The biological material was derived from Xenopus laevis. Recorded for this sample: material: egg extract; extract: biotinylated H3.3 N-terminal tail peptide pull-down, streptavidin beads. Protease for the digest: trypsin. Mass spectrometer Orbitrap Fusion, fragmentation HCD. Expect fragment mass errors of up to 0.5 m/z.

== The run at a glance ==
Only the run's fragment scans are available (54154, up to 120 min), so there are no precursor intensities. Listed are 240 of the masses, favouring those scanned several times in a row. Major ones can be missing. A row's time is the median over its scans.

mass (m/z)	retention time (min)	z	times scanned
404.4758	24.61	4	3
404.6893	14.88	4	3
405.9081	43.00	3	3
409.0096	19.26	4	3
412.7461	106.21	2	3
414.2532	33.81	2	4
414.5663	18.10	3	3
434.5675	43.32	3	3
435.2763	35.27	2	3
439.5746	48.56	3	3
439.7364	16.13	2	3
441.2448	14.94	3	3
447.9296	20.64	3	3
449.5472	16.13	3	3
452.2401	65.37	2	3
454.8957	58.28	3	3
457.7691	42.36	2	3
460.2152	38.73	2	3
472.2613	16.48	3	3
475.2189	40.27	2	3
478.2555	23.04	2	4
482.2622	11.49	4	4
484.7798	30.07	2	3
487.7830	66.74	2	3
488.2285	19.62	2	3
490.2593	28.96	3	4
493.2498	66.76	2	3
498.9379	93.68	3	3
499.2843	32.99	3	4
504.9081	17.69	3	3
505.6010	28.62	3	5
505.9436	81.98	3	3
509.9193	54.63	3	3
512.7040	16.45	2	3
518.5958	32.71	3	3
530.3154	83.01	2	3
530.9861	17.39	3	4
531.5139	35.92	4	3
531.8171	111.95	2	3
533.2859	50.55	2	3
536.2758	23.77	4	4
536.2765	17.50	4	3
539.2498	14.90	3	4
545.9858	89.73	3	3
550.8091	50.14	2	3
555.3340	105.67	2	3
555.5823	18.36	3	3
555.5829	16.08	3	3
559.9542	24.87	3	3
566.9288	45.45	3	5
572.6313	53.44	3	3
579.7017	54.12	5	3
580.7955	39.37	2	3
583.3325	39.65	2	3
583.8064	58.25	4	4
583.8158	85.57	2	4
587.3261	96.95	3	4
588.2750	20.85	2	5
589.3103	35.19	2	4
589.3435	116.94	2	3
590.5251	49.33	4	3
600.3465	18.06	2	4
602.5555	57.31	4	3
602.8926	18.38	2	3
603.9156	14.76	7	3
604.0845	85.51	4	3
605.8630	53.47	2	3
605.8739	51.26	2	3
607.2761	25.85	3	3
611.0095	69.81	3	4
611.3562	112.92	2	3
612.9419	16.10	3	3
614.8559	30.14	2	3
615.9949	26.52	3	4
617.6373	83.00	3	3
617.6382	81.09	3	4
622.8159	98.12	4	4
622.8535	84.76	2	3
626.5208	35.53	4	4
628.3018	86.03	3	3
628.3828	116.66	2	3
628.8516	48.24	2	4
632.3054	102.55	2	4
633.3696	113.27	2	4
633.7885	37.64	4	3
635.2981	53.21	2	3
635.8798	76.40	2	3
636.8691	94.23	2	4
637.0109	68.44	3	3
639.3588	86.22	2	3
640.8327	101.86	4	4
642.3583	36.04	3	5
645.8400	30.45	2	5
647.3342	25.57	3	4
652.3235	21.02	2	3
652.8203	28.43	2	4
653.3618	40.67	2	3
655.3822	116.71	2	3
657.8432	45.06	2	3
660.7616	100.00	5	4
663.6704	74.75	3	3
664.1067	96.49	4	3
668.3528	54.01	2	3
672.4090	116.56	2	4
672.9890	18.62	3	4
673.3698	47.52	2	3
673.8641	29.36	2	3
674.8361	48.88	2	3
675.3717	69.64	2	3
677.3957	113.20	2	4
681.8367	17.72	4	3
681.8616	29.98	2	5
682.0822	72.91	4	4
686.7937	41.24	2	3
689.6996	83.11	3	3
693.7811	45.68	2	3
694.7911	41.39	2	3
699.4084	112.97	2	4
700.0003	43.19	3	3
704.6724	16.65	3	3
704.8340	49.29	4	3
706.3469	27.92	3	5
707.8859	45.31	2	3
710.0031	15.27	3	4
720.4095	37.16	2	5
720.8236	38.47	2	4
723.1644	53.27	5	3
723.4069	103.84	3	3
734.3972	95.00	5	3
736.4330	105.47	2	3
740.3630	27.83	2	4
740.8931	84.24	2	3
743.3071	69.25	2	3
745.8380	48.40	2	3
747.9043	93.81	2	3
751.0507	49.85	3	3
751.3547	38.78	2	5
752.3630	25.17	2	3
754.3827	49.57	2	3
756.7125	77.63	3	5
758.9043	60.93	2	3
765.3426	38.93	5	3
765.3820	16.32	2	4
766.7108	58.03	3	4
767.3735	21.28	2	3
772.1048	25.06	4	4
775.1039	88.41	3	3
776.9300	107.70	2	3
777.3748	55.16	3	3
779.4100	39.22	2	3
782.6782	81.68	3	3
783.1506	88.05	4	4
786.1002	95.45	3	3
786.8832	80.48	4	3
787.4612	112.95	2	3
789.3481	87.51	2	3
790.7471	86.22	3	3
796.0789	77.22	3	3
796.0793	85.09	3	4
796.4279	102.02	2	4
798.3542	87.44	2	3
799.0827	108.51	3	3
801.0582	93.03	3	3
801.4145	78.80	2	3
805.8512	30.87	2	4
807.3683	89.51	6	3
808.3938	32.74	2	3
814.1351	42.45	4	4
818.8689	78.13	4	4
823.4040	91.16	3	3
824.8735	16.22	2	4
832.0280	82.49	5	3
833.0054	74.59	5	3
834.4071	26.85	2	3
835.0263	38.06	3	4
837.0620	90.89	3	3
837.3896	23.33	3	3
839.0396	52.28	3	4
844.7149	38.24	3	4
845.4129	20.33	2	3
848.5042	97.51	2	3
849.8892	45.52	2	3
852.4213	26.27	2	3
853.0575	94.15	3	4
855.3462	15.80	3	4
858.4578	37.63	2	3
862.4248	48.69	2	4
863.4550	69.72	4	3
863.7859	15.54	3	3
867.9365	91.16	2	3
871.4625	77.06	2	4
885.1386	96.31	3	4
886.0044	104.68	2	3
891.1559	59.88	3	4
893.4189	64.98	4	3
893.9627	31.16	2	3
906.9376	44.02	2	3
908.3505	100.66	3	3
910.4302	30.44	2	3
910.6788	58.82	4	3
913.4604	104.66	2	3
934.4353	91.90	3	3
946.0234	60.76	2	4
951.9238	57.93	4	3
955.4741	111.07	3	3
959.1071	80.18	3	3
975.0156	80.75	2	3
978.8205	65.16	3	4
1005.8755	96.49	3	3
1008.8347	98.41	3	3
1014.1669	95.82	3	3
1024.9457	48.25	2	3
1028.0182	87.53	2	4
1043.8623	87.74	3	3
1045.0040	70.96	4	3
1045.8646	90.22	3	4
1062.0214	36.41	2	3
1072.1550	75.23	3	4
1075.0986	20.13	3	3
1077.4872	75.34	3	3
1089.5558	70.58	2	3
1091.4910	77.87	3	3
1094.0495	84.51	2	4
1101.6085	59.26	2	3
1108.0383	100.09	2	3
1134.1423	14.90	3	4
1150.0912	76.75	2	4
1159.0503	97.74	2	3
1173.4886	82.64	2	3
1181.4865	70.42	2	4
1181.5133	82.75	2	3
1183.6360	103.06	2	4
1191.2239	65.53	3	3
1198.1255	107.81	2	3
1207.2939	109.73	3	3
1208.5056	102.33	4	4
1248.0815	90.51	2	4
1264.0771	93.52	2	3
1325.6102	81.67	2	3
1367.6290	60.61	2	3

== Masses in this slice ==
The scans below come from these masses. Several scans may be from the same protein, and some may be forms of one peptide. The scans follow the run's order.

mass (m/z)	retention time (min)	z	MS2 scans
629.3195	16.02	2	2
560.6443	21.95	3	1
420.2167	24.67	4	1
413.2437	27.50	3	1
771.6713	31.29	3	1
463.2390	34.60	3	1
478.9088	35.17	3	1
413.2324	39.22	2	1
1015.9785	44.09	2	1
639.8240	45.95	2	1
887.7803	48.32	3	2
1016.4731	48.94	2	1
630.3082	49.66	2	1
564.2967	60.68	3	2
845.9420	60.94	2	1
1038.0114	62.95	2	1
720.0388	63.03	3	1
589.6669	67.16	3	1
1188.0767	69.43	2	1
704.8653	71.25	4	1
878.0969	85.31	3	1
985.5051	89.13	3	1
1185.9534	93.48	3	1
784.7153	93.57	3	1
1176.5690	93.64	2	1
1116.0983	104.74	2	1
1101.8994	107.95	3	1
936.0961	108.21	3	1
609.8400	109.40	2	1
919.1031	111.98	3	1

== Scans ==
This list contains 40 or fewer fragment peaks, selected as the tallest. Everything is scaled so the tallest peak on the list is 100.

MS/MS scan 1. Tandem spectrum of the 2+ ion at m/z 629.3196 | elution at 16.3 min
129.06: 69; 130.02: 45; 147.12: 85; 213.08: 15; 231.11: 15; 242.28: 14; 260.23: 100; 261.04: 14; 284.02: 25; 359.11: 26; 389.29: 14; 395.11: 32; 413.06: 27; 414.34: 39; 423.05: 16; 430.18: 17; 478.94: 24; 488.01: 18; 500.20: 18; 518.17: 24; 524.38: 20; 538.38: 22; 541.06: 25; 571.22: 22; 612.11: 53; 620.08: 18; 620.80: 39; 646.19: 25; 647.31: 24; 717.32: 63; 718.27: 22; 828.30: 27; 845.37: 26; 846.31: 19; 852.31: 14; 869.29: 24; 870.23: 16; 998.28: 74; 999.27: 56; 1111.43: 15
Fragment matches: 147.12: y1 +K; 260.23: y2 +I; 389.29: y3 +E; 518.17: y4 +E; 646.19: y5 +K; 717.32: y6 +A; 359.11: y6++; 845.37: y7 +Q; 423.05: y7++; 488.01: y8++ +E; 538.38: y9++ +T; 284.02: b3 +(-17.03)-QAT; 413.06: b4 +E; 541.06: b5 +Q; 612.11: b6 +A; 869.29: b8 +KE; 998.28: b9 +E; 1111.43: b10 +I; 129.06: y1-H2O; 500.20: y4-H2O; 828.30: y7-NH3; 395.11: b4-H2O; 852.31: b8-NH3; 620.08: prec-H2O++; 718.27: y6 isotope; 870.23: b8 isotope; 999.27: b9 isotope
Candidates, best first:
1) (-17.03)-QATEQAKEEIK [very high]
From: a variant or close relative of Elongation factor 1-gamma-A (eef1g-a, P26642)

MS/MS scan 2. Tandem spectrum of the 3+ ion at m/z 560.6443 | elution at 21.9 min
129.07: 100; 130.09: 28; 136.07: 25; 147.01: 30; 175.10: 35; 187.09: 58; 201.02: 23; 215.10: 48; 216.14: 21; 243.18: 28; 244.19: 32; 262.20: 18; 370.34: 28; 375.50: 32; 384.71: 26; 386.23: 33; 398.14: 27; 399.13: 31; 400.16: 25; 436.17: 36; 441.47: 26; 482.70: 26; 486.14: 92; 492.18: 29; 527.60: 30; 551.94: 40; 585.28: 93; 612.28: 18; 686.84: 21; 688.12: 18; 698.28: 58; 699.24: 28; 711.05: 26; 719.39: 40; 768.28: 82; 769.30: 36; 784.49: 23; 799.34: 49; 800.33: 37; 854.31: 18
Fragment matches: 175.10: y1 +R; 262.20: y2 +S; 486.14: y4 +SH; 585.28: y5 +V; 698.28: y6 +L; 799.34: y7 +T; 719.39: y13++; 243.18: b2 +IE; 768.28: b7; 384.71: b7++; 441.47: b8++ +I; 492.18: b9++ +T; 482.70: b9-H2O++; 215.10: a2; 612.28: a6; 399.13: y3 or b3; 699.24: y6 isotope; 769.30: b7 isotope
Candidates, best first:
1) IERPGSQITLVSHSR [very high]
From: Pyruvate dehydrogenase E1 component subunit beta (pdhb.L, Q5XGY5)

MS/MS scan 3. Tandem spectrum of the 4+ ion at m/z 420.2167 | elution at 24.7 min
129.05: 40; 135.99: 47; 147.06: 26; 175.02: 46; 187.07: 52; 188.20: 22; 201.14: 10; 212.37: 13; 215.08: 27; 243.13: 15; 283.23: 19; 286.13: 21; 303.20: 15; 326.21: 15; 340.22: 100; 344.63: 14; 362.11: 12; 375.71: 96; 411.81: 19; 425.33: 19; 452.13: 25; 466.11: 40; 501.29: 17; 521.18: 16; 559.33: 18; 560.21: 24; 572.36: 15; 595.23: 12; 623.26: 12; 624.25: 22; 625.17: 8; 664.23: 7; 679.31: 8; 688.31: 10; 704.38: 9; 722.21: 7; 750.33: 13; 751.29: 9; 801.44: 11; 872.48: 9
Fragment matches: 175.02: y1 +R; 303.20: y2 +Q; 466.11: y3 +Y; 595.23: y4 +E; 452.13: b4; 283.23: b5++ +L; 679.31: b6 +N; 340.22: b6++; 750.33: b7 +A; 375.71: b7++; 425.33: b8++ +V; 362.11: b10+++ +FS; 688.31: b12++ +EY; 286.13: y2-NH3; 664.23: y5-H2O; 135.99: Imm-Y
Candidates, best first:
1) SRAHLNAVFSEYQR [very high]
From: Annexin (anxa11.S, Q641H0)

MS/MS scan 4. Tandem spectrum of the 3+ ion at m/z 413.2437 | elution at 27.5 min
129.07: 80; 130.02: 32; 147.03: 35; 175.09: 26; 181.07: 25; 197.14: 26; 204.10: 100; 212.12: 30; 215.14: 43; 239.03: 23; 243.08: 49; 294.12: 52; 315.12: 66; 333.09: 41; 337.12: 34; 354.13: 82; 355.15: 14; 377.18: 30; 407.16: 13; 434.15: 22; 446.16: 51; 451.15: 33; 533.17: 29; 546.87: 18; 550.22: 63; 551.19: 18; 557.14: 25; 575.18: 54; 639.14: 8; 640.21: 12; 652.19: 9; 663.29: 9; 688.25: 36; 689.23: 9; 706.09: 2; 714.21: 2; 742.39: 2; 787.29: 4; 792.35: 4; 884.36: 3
Fragment matches: 147.03: y1 +K; 204.10: y2 +G; 333.09: y3 +E; 446.16: y4 +L; 575.18: y5 +E; 688.25: y6 +L; 787.29: y7 +V; 884.36: y8 +P; 354.13: b3 +KQP; 451.15: b4 +P; 550.22: b5 +V; 663.29: b6 +L; 792.35: b7 +E; 239.03: b2-H2O; 337.12: b3-NH3; 129.07: b2++ or y1-H2O; 407.16: prec-H2O+++; 355.15: b3 isotope; 551.19: b5 isotope; 689.23: y6 isotope
Candidates, best first:
1) KQPPVLELEGK [very high]
From: Adenylyl cyclase-associated protein 1 (cap1.L, Q6DE60)

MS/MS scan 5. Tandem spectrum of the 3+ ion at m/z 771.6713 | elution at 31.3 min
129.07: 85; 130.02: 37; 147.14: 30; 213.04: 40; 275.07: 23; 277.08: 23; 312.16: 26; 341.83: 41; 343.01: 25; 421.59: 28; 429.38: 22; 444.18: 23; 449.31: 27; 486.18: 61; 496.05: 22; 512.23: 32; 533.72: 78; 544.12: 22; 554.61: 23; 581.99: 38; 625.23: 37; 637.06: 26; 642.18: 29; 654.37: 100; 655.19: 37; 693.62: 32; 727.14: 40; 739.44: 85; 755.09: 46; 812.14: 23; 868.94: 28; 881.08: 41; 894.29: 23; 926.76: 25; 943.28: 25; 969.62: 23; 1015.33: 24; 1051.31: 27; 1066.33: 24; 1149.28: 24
Fragment matches: no assignments
Candidates, best first: no confident match

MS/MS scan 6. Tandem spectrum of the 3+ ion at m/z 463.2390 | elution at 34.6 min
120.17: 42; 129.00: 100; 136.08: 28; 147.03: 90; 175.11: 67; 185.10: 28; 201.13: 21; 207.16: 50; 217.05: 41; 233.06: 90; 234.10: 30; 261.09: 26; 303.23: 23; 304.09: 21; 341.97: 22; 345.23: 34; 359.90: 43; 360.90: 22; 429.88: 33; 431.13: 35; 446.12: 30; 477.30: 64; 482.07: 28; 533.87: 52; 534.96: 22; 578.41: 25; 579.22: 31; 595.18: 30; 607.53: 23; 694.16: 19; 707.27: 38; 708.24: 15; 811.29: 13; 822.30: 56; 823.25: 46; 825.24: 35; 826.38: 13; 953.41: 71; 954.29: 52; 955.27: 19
Fragment matches: 147.03: y1 +K; 303.23: y2 +R; 431.13: y3 +K; 578.41: y4 +F; 707.27: y5 +E; 822.30: y6 +D; 953.41: y7 +M; 477.30: y7++; 533.87: y8++ +I; 607.53: y9++ +F; 175.11: b2 +SS; 129.00: y1-H2O; 120.17: Imm-F; 708.24: y5 isotope; 954.29: y7 isotope
Candidates, best first:
1) SSFIMDEFKRK [very high]
From: Elongation factor 1-gamma-A (eef1g-a, P26642) (or a close relative)

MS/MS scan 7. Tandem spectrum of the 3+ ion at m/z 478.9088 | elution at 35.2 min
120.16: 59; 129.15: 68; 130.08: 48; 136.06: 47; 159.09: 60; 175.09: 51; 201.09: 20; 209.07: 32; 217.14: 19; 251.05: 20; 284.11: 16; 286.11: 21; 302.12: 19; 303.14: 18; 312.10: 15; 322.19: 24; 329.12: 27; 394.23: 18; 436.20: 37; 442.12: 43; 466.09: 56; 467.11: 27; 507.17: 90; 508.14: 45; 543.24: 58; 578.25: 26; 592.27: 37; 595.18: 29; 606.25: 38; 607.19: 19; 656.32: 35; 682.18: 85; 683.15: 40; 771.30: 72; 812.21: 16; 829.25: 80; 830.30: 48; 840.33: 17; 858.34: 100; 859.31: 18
Relative to scan 3, the neutral mass is about 243.13 Da lighter. The peaks in common include scan 3's y1, y2, y3 and y4. Moved by the same mass: scan 3's b4 to 209.07 (b2 here), b6 to 436.20 (b4 here), b7 to 507.17 (b5 here).
Fragment matches: 175.09: y1 +R; 303.14: y2 +Q; 466.09: y3 +Y; 595.18: y4 +E; 682.18: y5 +S; 829.25: y6 +F; 209.07: b2 +AH; 322.19: b3 +L; 436.20: b4 +N; 507.17: b5 +A; 606.25: b6 +V; 840.33: b8 +FS; 286.11: y2-NH3; 578.25: y4-NH3 or a6; 120.16: Imm-F; 136.06: Imm-Y; 607.19: b6 isotope; 683.15: y5 isotope; 830.30: y6 isotope
Candidates, best first:
1) AHLNAVFSEYQR [very high]
From: Annexin (anxa11.S, Q641H0)

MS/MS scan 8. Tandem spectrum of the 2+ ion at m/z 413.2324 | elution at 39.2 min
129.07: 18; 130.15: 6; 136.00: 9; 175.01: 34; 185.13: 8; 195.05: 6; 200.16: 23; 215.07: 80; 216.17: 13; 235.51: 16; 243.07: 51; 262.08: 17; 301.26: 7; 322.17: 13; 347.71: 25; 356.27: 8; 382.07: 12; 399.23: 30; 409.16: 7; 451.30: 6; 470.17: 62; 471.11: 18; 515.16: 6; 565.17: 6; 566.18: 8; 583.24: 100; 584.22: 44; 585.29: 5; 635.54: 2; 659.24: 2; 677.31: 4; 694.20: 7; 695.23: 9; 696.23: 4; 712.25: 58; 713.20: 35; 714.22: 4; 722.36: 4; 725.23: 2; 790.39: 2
Fragment matches: 175.01: y1 +R; 470.17: y4 +GHT; 235.51: y4++; 583.24: y5 +L; 243.07: b2 +EL; 356.27: b3 +L; 565.17: y5-H2O; 566.18: y5-NH3; 215.07: a2; 471.11: y4 isotope; 584.22: y5 isotope
Candidates, best first:
1) ELLGHTR [low]
From: Coronin (LOC121399394, A0A8J1M4G5), if the peptide is right

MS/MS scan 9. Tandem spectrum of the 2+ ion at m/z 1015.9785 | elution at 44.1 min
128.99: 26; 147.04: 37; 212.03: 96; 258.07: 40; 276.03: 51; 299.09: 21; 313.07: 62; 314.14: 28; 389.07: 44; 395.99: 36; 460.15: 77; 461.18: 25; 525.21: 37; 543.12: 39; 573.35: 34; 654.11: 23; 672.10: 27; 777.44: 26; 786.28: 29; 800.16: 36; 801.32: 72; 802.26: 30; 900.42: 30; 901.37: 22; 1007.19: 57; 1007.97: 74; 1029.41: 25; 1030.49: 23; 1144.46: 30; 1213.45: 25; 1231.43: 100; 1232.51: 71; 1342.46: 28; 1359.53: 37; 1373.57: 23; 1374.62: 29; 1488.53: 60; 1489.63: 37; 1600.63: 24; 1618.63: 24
Fragment matches: 147.04: y1 +K; 276.03: y2 +E; 389.07: y3 +L; 460.15: y4 +A; 573.35: y5 +L; 801.32: y7 +NN; 900.42: y8 +V; 1029.41: y9 +E; 1144.46: y10 +D; 1231.43: y11 +S; 1359.53: y12 +Q; 1488.53: y13 +E; 212.03: b2 +PN; 313.07: b3 +T; 543.12: b5 +TE; 672.10: b6 +E; 800.16: b7 +Q; 128.99: y1-H2O; 258.07: y2-H2O; 1342.46: y12-NH3; 1600.63: y14-NH3; 395.99: b4-H2O; 525.21: b5-H2O; 654.11: b6-H2O; 1213.45: y11-H2O or b11-NH3; 1007.19: prec-H2O++; 461.18: y4 isotope; 802.26: y7 isotope; 901.37: y8 isotope; 1232.51: y11 isotope; 1489.63: y13 isotope
Candidates, best first:
1) PNTTEEQSDEVNNLALEK [very high]
From: Neurochondrin (ncdn, Q640K1)

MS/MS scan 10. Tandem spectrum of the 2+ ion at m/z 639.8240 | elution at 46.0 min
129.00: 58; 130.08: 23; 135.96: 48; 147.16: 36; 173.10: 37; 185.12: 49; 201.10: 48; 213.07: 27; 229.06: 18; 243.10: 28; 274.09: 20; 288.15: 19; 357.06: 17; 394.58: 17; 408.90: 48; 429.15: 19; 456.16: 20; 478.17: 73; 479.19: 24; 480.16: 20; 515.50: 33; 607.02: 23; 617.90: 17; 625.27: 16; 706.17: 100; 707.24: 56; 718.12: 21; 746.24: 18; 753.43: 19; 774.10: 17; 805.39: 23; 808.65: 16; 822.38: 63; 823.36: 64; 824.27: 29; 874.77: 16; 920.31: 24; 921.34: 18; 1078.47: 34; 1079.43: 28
Fragment matches: 147.16: y1 +K; 478.17: y4 +PYA; 706.17: y6 +PM; 805.39: y7 +V; 920.31: y8 +D; 1078.47: y10 +GT; 201.10: b2 +VT; 129.00: y1-H2O; 456.16: b5-H2O; 173.10: a2; 135.96: Imm-Y; 479.19: y4 isotope; 707.24: y6 isotope; 921.34: y8 isotope; 1079.43: y10 isotope
Candidates, best first:
1) VTGTDVPMPYAK [very high]
From: Pyruvate dehydrogenase E1 component subunit beta (pdhb.L, Q5XGY5)

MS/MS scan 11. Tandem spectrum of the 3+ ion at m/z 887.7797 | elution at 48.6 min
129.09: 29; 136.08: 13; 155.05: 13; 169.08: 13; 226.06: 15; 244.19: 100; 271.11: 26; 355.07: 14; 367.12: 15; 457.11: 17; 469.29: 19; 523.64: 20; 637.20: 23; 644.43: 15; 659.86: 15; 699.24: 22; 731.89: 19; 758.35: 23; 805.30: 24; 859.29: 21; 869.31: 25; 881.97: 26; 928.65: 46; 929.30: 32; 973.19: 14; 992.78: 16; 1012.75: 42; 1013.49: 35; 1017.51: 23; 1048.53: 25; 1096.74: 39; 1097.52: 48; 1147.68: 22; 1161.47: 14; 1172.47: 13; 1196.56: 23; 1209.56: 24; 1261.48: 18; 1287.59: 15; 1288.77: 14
Fragment matches: 244.19: y2 +PK; 699.24: y7; 1172.47: y11; 1287.59: y12 +D; 644.43: y12++; 758.35: y14++ +DL; 928.65: y17++ +PED; 1012.75: y19++ +PA; 1048.53: y20++ +A; 1097.52: y21++ +P; 731.89: y21+++; 1147.68: y22++ +T; 1196.56: y23++ +P; 271.11: b3 +KAA; 136.08: b3++; 469.29: b5 +PT; 637.20: b7 +PA; 805.30: b9 +PA; 1261.48: b13; 1017.51: b20++; 1209.56: b24++; 129.09: y1-H2O; 355.07: y3-H2O; 881.97: prec-H2O+++; 1288.77: y12 isotope
Candidates, best first:
1) KAAPTPAPAPEDDLDESEKALAAEPK [high]
From: Elongation factor 1-gamma-A (eef1g-a, P26642)

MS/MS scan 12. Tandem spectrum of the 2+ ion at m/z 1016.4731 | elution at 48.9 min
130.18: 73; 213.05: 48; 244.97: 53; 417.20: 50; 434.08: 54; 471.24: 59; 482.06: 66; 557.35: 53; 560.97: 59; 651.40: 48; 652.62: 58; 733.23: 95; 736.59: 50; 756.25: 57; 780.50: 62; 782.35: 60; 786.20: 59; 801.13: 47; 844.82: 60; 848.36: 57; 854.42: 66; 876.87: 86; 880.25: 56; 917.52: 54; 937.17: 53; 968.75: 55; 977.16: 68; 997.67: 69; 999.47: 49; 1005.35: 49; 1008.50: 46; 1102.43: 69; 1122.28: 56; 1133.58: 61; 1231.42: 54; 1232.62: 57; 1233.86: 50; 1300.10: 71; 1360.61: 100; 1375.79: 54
Fragment matches: no assignments
Candidates, best first: unidentified

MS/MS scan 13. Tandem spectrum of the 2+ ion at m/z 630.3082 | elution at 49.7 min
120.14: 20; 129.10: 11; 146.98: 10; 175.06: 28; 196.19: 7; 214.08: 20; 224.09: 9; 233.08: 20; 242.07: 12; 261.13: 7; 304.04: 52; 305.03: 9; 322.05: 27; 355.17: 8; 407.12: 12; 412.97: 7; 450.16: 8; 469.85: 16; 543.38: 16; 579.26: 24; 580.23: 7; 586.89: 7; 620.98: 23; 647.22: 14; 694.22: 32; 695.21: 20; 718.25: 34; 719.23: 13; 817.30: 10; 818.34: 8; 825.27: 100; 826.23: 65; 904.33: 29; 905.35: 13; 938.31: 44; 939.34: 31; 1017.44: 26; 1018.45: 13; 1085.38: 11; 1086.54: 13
Relative to scan 6, the neutral mass is about 128.09 Da lighter. Shifted by that mass, divided by the ion's charge: that scan's y4 to 450.16 (y3 here), y5 to 579.26 (y4 here), y6 to 694.22 (y5 here), y7 to 825.27 (y6 here), y7++ to 412.97 (y6++ here).
Fragment matches: 450.16: y3 +FKR; 579.26: y4 +E; 694.22: y5 +D; 825.27: y6 +M; 412.97: y6++; 938.31: y7 +I; 469.85: y7++; 586.89: y9++ +SF; 322.05: b3 +SSF; 304.04: b3-H2O; 146.98: a2; 407.12: a4; 175.06: y1 or b2; 543.38: y8++ or b9++; 1085.38: b9 or y8; 120.14: Imm-F; 580.23: y4 isotope; 826.23: y6 isotope; 939.34: y7 isotope
Candidates, best first:
1) SSFIMDEFKR [very high]
From: Elongation factor 1-gamma-A (eef1g-a, P26642) (or a close relative)

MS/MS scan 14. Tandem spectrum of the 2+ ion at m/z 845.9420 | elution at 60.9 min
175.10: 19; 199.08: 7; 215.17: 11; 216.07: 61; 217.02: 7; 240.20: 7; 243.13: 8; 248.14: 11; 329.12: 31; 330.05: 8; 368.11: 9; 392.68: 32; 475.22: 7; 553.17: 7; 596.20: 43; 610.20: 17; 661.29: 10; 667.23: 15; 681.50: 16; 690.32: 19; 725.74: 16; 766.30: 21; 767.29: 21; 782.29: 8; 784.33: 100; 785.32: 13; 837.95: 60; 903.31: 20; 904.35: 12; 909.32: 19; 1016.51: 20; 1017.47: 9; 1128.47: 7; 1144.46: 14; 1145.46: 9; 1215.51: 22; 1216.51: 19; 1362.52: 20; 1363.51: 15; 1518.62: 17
Fragment matches: 248.14: y2 +TK; 475.22: y4 +NI; 661.29: y6 +GE; 903.31: y8 +NQ; 1016.51: y9 +L; 1144.46: y10 +Q; 1215.51: y11 +A; 1362.52: y12 +F; 216.07: b2 +SQ; 329.12: b3 +L; 1216.51: b11; 199.08: b2-NH3; 904.35: y8 isotope; 1017.47: y9 isotope; 1145.46: y10 isotope; 1363.51: y12 isotope
Candidates, best first:
1) SQLFAQLNQGENITK [very high]
From: Adenylyl cyclase-associated protein 1 (cap1.L, Q6DE60)

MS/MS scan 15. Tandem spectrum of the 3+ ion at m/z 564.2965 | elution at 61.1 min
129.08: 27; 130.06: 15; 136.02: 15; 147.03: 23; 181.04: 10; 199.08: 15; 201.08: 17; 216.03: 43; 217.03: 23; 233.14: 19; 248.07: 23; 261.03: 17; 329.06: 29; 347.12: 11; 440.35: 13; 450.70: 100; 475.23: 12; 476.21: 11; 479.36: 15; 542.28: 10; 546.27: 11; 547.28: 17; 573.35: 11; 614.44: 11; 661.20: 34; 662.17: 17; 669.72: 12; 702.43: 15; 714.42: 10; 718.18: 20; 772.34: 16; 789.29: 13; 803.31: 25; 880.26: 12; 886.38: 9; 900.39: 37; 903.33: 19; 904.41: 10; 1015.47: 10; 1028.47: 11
The same neutral mass as scan 14, at another charge and at about the same time. Shared peaks include that scan's b2, b3, y2, y4, y6 and y8.
Fragment matches: 147.03: y1 +K; 248.07: y2 +T; 181.04: y3++ +I; 475.23: y4 +N; 661.20: y6 +GE; 789.29: y7 +Q; 903.33: y8 +N; 216.03: b2 +SQ; 329.06: b3 +L; 547.28: b5 +FA; 129.08: y1-H2O; 772.34: y7-NH3; 886.38: y8-NH3; 662.17: y6 isotope; 904.41: y8 isotope
Candidates, best first:
1) SQLFAQLNQGENITK [very high]
From: Adenylyl cyclase-associated protein 1 (cap1.L, Q6DE60)

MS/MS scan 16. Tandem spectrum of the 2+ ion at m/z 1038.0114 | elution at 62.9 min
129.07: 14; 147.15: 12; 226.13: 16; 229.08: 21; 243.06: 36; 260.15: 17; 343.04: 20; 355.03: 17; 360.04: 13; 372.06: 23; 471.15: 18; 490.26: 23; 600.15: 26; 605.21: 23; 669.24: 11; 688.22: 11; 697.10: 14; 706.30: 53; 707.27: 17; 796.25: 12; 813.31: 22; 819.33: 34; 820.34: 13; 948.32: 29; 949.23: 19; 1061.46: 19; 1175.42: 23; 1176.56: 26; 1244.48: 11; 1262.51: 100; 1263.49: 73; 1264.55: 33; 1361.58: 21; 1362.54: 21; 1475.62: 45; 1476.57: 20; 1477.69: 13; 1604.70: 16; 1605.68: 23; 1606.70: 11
Fragment matches: 147.15: y1 +K; 260.15: y2 +L; 490.26: y4 +TE; 605.21: y5 +D; 706.30: y6 +T; 819.33: y7 +I; 948.32: y8 +E; 1061.46: y9 +L; 1175.42: y10 +N; 1262.51: y11 +S; 1361.58: y12 +V; 1475.62: y13 +N; 1604.70: y14 +E; 229.08: b2 +VE; 343.04: b3 +N; 471.15: b4 +Q; 600.15: b5 +E; 813.31: b7 +NV; 129.07: y1-H2O; 243.06: y2-NH3; 372.06: y3-NH3; 688.22: y6-H2O; 1244.48: y11-H2O; 697.10: b6-NH3; 796.25: b7-NH3; 707.27: y6 isotope; 820.34: y7 isotope; 949.23: y8 isotope; 1263.49: y11 isotope; 1362.54: y12 isotope; 1476.57: y13 isotope
Candidates, best first:
1) VENQENVSNLEITDTELK [very high]
From: Adenylyl cyclase-associated protein 1 (cap1.L, Q6DE60)

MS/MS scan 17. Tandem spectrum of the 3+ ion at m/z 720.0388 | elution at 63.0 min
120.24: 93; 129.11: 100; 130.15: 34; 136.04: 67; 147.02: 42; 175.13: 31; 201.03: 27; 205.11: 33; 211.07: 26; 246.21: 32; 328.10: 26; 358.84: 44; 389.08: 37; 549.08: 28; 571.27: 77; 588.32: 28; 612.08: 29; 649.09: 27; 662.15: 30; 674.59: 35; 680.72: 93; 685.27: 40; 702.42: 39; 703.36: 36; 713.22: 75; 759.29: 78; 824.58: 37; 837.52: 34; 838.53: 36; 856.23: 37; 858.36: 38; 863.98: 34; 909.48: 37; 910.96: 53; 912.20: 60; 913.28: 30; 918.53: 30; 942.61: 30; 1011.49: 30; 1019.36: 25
Fragment matches: 147.02: y1 +K; 246.21: y2 +V; 571.27: y5 +PDI; 685.27: y6 +N; 1011.49: y9 +VNL; 858.36: y15++; 759.29: b7; 856.23: b8 +P; 1019.36: b9 +Y; 680.72: b12++ +QVN; 612.08: b6-H2O; 136.04: Imm-Y
Candidates, best first:
1) KEGESVEPYQVNLNPDIVK [very high]
From: ATP-dependent RNA helicase A protein (dhx9, Q68FK8)

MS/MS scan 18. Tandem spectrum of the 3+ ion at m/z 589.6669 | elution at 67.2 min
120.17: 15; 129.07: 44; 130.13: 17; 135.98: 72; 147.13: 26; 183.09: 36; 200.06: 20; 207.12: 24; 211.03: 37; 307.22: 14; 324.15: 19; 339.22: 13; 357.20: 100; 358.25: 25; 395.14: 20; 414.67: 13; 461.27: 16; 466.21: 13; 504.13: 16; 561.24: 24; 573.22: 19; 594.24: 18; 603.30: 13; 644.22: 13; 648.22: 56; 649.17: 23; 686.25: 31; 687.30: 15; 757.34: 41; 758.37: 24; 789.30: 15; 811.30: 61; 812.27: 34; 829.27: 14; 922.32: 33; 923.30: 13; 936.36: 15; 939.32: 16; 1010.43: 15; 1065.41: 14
Fragment matches: 147.13: y1 +K; 357.20: y3 +PI; 504.13: y4 +F; 561.24: y5 +G; 648.22: y6 +S; 811.30: y7 +Y; 939.32: y8 +Q; 1010.43: y9 +A; 573.22: b5; 686.25: b6 +I; 757.34: b7 +A; 414.67: b8++ +A; 129.07: y1-H2O; 339.22: y3-H2O; 461.27: y8-H2O++; 135.98: Imm-Y; 358.25: y3 isotope; 649.17: y6 isotope; 687.30: b6 isotope; 758.37: b7 isotope; 812.27: y7 isotope
Candidates, best first:
1) AYKPLIAAQYSGFPIK [very high]
From: Elongation factor 1-gamma-A (eef1g-a, P26642)

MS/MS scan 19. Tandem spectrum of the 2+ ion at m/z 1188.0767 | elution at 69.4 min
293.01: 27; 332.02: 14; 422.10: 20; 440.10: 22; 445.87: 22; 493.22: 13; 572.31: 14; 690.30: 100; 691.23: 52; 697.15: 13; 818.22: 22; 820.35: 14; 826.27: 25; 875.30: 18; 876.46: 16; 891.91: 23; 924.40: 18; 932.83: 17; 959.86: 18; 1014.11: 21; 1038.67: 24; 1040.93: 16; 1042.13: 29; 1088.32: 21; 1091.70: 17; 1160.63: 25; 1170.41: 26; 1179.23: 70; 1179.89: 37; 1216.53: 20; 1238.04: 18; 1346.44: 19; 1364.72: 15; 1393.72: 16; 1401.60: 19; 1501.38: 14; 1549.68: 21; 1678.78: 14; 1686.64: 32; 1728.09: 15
Fragment matches: 332.02: y3 +QGK; 690.30: y6 +PFN; 818.22: y7 +K; 875.30: y8 +G; 1216.53: y11 +KNV; 1549.68: y14 +GEF; 1678.78: y15 +E; 932.83: y16++ +W; 1042.13: y18++ +FA; 293.01: b2 +EY; 440.10: b3 +F; 697.15: b5 +AW; 826.27: b6 +E; 1401.60: b11; 891.91: b15++; 422.10: b3-H2O; 493.22: b4-H2O; 1179.23: prec-H2O++; 1179.89: prec-NH3++; 691.23: y6 isotope
Candidates, best first:
1) EYFAWEGEFKNVGKPFNQGK [very high]
From: Elongation factor 1-gamma-A (eef1g-a, P26642)

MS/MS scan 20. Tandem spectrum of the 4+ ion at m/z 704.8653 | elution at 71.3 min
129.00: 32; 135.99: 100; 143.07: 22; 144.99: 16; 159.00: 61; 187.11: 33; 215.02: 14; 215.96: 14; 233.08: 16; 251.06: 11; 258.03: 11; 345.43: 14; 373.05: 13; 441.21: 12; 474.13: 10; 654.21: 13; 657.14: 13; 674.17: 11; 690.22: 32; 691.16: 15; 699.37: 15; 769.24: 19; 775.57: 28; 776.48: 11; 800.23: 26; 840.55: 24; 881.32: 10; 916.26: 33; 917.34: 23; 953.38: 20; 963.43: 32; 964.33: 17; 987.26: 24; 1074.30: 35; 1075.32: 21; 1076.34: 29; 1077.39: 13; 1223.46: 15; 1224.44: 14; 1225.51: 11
Fragment matches: 690.22: y6; 775.57: y14++; 215.02: b2 +TL; 881.32: b7; 441.21: b7++; 129.00: y1-H2O; 187.11: a2; 135.99: Imm-Y; 159.00: Imm-W; 691.16: y6 isotope
Candidates, best first:
1) TLVKEYFAWEGEFKNVGKPFNQGK [low]
From: Elongation factor 1-gamma-A (eef1g-a, P26642), if the peptide is right

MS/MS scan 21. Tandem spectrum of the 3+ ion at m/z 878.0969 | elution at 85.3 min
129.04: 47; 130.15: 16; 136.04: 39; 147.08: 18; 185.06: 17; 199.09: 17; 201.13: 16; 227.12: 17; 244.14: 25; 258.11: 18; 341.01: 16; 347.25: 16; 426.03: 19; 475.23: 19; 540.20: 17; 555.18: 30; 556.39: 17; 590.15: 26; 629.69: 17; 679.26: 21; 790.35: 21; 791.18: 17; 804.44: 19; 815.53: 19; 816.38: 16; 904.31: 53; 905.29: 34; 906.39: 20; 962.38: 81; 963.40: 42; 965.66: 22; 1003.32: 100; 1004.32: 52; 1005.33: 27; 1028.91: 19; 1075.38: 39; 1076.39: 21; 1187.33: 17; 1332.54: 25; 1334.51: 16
Fragment matches: 147.08: y1 +K; 347.25: y3 +SL; 475.23: y5 +GA; 590.15: y6 +D; 790.35: y8 +SI; 962.38: y10 +GD; 1075.38: y11 +L; 1332.54: y14 +GAE; 815.53: y17++ +PSL; 904.31: b8; 1003.32: b9 +V; 679.26: b13++; 965.66: b19++; 555.18: b5-H2O; 258.11: a3; 129.04: a2 or y1-H2O; 629.69: y13-NH3++ or y13-H2O++; 1187.33: b11 or b24++; 963.40: y10 isotope; 1004.32: b9 isotope; 1076.39: y11 isotope
Candidates, best first:
1) VGEMRSDEVPSLGAELGDSIDGASLK [very high]
From: ATP-dependent RNA helicase A protein (dhx9, Q68FK8)

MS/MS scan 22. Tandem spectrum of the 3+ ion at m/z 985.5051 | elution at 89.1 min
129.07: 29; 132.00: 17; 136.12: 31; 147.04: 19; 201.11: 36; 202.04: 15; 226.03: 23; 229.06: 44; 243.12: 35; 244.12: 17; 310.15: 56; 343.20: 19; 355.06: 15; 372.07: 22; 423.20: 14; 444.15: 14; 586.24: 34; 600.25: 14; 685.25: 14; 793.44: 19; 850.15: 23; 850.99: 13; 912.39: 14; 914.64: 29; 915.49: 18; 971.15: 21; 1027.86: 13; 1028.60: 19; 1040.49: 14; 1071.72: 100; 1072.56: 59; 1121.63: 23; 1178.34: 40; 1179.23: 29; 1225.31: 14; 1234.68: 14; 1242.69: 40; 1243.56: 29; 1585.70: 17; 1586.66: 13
Fragment matches: 147.04: y1 +K; 310.15: y2 +Y; 423.20: y3 +I; 586.24: y4 +Y; 912.39: y7 +QVV; 1040.49: y8 +K; 1585.70: y13; 793.44: y13++; 850.15: y14++ +I; 914.64: y15++ +E; 971.15: y16++ +L; 1027.86: y17++ +N; 1071.72: y18++ +S; 1178.34: y20++ +NV; 1242.69: y21++ +E; 229.06: b2 +VE; 600.25: b5 +NQE; 129.07: y1-H2O; 201.11: a2; 343.20: b3 or y5++; 685.25: y5 or b12++; 136.12: Imm-Y; 1586.66: y13 isotope
Candidates, best first:
1) VENQENVSNLEISDTELKQVVYIYK [very high]
From: a variant or close relative of Adenylyl cyclase-associated protein 1 (cap1.L, Q6DE60)

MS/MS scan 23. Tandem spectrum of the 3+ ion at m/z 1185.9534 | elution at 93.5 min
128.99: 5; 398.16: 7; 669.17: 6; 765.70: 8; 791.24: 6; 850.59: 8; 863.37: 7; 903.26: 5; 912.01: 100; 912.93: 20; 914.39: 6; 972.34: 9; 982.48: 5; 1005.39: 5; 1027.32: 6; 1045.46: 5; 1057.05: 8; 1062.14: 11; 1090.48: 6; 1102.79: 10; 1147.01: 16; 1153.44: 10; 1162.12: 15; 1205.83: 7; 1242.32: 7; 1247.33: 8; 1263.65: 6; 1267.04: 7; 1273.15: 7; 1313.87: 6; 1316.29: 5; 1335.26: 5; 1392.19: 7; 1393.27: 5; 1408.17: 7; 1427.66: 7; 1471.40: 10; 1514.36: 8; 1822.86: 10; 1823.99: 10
Fragment matches: 972.34: y9; 765.70: y15++; 863.37: y17++ +PV; 1822.86: y18 +P; 912.01: y18++; 1062.14: y21++ +NSV; 1147.01: y23++ +AV; 1247.33: y25++ +SI; 1427.66: y29++; 1514.36: y31++ +SS; 1263.65: b14; 1102.79: y22-H2O++; 398.16: b5-H2O; 1045.46: b12-H2O; 1823.99: y18 isotope
Candidates, best first:
1) TVGSALSSAGMTSIAVNSVPPVSSSAPKPTSWAAIAR [high]
From: YTH domain-containing family protein (ythdf3.L, A0A8J1L057)

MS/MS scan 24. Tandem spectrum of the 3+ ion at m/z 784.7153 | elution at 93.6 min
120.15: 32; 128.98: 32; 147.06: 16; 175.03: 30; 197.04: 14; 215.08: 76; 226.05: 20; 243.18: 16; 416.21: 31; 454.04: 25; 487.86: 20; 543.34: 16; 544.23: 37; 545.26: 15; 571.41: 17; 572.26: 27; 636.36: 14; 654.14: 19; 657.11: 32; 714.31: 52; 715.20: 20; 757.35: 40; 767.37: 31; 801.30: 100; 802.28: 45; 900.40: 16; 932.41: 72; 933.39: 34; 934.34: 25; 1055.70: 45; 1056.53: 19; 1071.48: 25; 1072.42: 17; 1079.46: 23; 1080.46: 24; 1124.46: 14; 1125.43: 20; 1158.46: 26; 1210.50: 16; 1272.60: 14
Fragment matches: 175.03: y1 +R; 416.21: y3 +LQ; 544.23: y4 +Q; 714.31: y6 +GI; 801.30: y7 +S; 932.41: y8 +M; 1079.46: y9 +F; 1210.50: y10 +M; 1055.70: y19++; 243.18: b2 +EI; 572.26: b11++; 226.05: b2-NH3; 454.04: b5-H2O; 1124.46: b11-H2O; 1125.43: b11-NH3; 767.37: b14-H2O++; 1080.46: b20-H2O++; 215.08: a2; 120.15: Imm-F; 545.26: y4 isotope; 715.20: y6 isotope; 802.28: y7 isotope; 933.39: y8 isotope
Candidates, best first:
1) EIGGDVEKQADMFMSGIQLQR [very high]
From: a variant or close relative of Adenylyl cyclase-associated protein 1 (cap1.L, Q6DE60)

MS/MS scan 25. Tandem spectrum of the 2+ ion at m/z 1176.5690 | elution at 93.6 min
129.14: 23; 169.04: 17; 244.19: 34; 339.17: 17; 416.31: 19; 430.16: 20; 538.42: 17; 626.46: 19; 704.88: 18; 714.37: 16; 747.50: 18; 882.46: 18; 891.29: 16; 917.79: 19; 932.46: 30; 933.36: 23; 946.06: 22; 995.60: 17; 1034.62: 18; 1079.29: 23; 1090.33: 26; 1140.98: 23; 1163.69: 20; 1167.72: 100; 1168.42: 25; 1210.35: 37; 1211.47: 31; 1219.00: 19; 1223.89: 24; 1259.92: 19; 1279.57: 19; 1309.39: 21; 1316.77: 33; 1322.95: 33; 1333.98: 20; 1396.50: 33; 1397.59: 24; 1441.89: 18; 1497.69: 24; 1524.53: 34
The same neutral mass as scan 24, in a different charge state and at about the same time. Shared peaks include scan 24's y3, y6, y8, y9 and y10.
Fragment matches: 416.31: y3 +LQR; 714.37: y6 +GIQ; 932.46: y8 +MS; 1079.29: y9 +F; 1210.35: y10 +M; 1396.50: y12 +AD; 1524.53: y13 +Q; 891.29: y15++ +EK; 882.46: y15-H2O++; 339.17: b4-H2O; 1167.72: prec-H2O++; 933.36: y8 isotope; 1211.47: y10 isotope; 1397.59: y12 isotope
Candidates, best first:
1) EIGGDVEKQADMFMSGIQLQR [high]
From: a variant or close relative of Adenylyl cyclase-associated protein 1 (cap1.L, Q6DE60)

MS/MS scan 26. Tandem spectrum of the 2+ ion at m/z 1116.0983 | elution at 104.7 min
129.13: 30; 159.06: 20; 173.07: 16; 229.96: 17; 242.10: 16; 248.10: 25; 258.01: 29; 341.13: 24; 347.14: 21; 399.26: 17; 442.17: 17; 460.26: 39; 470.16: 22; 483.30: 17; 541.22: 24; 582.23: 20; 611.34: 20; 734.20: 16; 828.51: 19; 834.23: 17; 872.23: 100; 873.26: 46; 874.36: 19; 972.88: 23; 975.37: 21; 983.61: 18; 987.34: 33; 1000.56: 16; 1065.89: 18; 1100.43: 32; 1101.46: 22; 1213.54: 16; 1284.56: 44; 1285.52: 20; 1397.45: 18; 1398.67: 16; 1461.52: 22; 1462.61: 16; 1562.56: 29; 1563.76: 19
Fragment matches: 248.10: y2 +TK; 347.14: y3 +V; 460.26: y4 +L; 828.51: y8; 341.13: b3 +VLQ; 470.16: b4 +E; 541.22: b5 +A; 442.17: a4; 1100.43: a10
Candidates, best first:
1) VLQEAQTDNEQFAALLLVTK [very high]
From: Neurochondrin (ncdn, Q640K1)

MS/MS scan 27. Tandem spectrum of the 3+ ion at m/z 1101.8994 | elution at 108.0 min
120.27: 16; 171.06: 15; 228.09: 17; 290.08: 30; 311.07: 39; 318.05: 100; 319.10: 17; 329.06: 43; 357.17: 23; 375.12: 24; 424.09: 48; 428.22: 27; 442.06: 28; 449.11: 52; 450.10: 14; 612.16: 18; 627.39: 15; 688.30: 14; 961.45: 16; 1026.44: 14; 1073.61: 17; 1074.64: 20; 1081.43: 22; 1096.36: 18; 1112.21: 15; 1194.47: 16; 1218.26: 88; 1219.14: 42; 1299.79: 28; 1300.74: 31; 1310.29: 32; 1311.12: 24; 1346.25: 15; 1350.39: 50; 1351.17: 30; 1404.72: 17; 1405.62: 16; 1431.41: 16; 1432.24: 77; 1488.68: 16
Fragment matches: 357.17: y3 +PIK; 1194.47: y11; 1404.72: y13 +PL; 1218.26: y21++; 1299.79: y22++ +Y; 1350.39: y23++ +T; 1488.68: y25++ +LY; 1026.44: y26+++ +T; 171.06: b2 +(+42.01)-AG; 228.09: b3 +G; 329.06: b4 +T; 442.06: b5 +L; 311.07: b4-H2O; 424.09: b5-H2O; 688.30: b7-H2O; 1081.43: b10 or y10; 1112.21: y19++ or b19++; 1405.62: y13 isotope
Candidates, best first:
1) (+42.01)-AGGTLYTYPDNWRAYKPLIAAQYSGFPIK [high]
From: Elongation factor 1-gamma-A (eef1g-a, P26642)

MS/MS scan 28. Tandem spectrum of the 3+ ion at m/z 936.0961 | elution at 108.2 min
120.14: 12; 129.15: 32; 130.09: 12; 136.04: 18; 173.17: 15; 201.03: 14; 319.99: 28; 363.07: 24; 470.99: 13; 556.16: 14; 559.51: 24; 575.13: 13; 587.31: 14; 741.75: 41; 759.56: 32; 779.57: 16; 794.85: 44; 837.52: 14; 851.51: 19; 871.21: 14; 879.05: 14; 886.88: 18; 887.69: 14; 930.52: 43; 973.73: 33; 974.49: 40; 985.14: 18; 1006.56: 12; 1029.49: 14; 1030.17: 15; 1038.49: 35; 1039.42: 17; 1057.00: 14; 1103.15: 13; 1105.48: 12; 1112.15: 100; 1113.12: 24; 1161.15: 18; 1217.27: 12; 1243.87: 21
Fragment matches: 759.56: y13++; 794.85: y14++ +A; 851.51: y15++ +I; 886.88: y16++ +A; 974.49: y18++ +SS; 1038.49: y19++ +E; 1112.15: y20++ +F; 741.75: y20+++; 779.57: y21+++ +L; 879.05: y23+++ +FC(+47.98); 173.17: b2 +DG; 319.99: b3 +F; 470.99: b4 +C(+47.98); 1105.48: b10; 1029.49: y19-H2O++; 1103.15: y20-H2O++; 556.16: a5; 120.14: Imm-F; 136.04: Imm-Y
Candidates, best first:
1) DGFC(+47.98)LFESSAIAHYVGNDELRGTTR [high]
From: Elongation factor 1-gamma-A (eef1g-a, P26642)

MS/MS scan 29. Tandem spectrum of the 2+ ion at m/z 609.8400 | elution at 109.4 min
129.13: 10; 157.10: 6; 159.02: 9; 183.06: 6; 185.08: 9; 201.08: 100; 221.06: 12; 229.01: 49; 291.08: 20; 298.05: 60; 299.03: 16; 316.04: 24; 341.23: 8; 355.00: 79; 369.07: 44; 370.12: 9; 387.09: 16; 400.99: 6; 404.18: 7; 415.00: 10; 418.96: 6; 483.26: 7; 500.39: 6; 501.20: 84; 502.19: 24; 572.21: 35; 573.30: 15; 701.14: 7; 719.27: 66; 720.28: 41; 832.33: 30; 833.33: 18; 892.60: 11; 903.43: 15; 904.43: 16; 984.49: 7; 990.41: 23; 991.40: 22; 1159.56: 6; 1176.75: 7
Fragment matches: 291.08: y3 +SGK; 404.18: y4 +L; 501.20: y5 +P; 572.21: y6 +A; 719.27: y7 +F; 832.33: y8 +I; 903.43: y9 +A; 990.41: y10 +S; 229.01: b2 +DL; 316.04: b3 +S; 387.09: b4 +A; 129.13: y1-H2O; 483.26: y5-H2O; 298.05: b3-H2O; 369.07: b4-H2O; 201.08: a2; 370.12: b4-H2O isotope; 502.19: y5 isotope; 573.30: y6 isotope; 833.33: y8 isotope
Candidates, best first:
1) DLSAIFAPLSGK [very high]
From: Adenylyl cyclase-associated protein 1 (cap1.L, Q6DE60)

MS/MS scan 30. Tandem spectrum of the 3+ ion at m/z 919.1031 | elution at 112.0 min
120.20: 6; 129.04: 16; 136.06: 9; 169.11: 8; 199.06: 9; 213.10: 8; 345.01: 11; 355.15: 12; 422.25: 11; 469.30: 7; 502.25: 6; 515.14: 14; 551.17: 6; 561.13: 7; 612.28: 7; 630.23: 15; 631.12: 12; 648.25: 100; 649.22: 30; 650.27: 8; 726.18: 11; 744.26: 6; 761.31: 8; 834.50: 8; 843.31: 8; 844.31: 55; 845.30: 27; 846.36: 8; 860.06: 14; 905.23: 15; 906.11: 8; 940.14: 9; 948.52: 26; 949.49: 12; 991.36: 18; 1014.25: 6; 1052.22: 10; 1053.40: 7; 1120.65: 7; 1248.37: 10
Fragment matches: 422.25: y3 +QFK; 551.17: y4 +E; 844.31: y7 +PVP; 991.36: y8 +F; 1120.65: y9 +E; 948.52: y17++; 129.04: y1-H2O; 744.26: b7-NH3; 843.31: b8-NH3; 648.25: y5 or b6; 761.31: b7 or b15++; 120.20: Imm-F; 845.30: y7 isotope
Candidates, best first:
1) SSEMNVLVPTSGGDFNEFPVPEQFK [high]
From: Adenylyl cyclase-associated protein 1 (cap1.L, Q6DE60)

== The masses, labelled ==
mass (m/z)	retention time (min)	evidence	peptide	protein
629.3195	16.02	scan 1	(-17.03)-QATEQAKEEIK	a variant or close relative of eef1g-a
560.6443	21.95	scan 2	IERPGSQITLVSHSR	pdhb.L
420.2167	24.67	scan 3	SRAHLNAVFSEYQR	anxa11.S
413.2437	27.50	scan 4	KQPPVLELEGK	cap1.L
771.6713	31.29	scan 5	unknown	-
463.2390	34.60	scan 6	SSFIMDEFKRK	eef1g-a (or a close relative)
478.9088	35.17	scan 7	AHLNAVFSEYQR	anxa11.S
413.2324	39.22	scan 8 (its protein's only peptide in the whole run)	ELLGHTR (only a guess)	Coronin (A0A8J1M4G5), if the peptide is right (rests on one peptide)
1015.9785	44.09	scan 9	PNTTEEQSDEVNNLALEK	ncdn
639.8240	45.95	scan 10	VTGTDVPMPYAK	pdhb.L
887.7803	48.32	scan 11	KAAPTPAPAPEDDLDESEKALAAEPK	eef1g-a
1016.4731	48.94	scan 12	unknown	-
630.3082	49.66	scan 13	SSFIMDEFKR	eef1g-a (or a close relative)
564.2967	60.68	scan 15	SQLFAQLNQGENITK	cap1.L
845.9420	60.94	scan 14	SQLFAQLNQGENITK	cap1.L
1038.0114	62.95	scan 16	VENQENVSNLEITDTELK	cap1.L
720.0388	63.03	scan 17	KEGESVEPYQVNLNPDIVK	dhx9
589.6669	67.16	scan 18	AYKPLIAAQYSGFPIK	eef1g-a
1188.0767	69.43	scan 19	EYFAWEGEFKNVGKPFNQGK	eef1g-a
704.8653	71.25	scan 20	TLVKEYFAWEGEFKNVGKPFNQGK (uncertain)	eef1g-a, if the peptide is right
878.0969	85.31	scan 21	VGEMRSDEVPSLGAELGDSIDGASLK	dhx9
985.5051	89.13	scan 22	VENQENVSNLEISDTELKQVVYIYK	a variant or close relative of cap1.L
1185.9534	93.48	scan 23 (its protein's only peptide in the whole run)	TVGSALSSAGMTSIAVNSVPPVSSSAPKPTSWAAIAR	ythdf3.L (rests on one peptide)
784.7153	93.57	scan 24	EIGGDVEKQADMFMSGIQLQR	a variant or close relative of cap1.L
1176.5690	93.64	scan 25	EIGGDVEKQADMFMSGIQLQR	a variant or close relative of cap1.L
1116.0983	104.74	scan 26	VLQEAQTDNEQFAALLLVTK	ncdn
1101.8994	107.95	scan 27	(+42.01)-AGGTLYTYPDNWRAYKPLIAAQYSGFPIK	eef1g-a
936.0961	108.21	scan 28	DGFC(+47.98)LFESSAIAHYVGNDELRGTTR	eef1g-a
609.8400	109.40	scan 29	DLSAIFAPLSGK	cap1.L
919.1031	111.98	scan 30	SSEMNVLVPTSGGDFNEFPVPEQFK	cap1.L

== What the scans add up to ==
- Scans 1, 6, 11, 13, 18, 19, 27 and 28: 8 peptides of Elongation factor 1-gamma-A (eef1g-a, P26642) or of its close relatives. Scan 20 may belong here too.
- Scans 2 and 10: 2 peptides of Pyruvate dehydrogenase E1 component subunit beta (pdhb.L, Q5XGY5). These scans cover residues 230-244 and 325-336 of its 360 residues.
- Scans 3 and 7: 2 peptides of Annexin (anxa11.S, Q641H0). These scans cover residues 384-397 of its 502 residues.
- Scans 4, 14, 15, 16, 22, 24, 25, 29 and 30: 7 peptides of Adenylyl cyclase-associated protein 1 (cap1.L, Q6DE60) or of its close relatives.
- Scans 9 and 26: 2 peptides of Neurochondrin (ncdn, Q640K1). These scans cover residues 2-19 and 23-42 of its 720 residues.
- Scans 17 and 21: 2 peptides of ATP-dependent RNA helicase A protein (dhx9, Q68FK8). These scans cover residues 72-97 and 269-287 of its 1262 residues.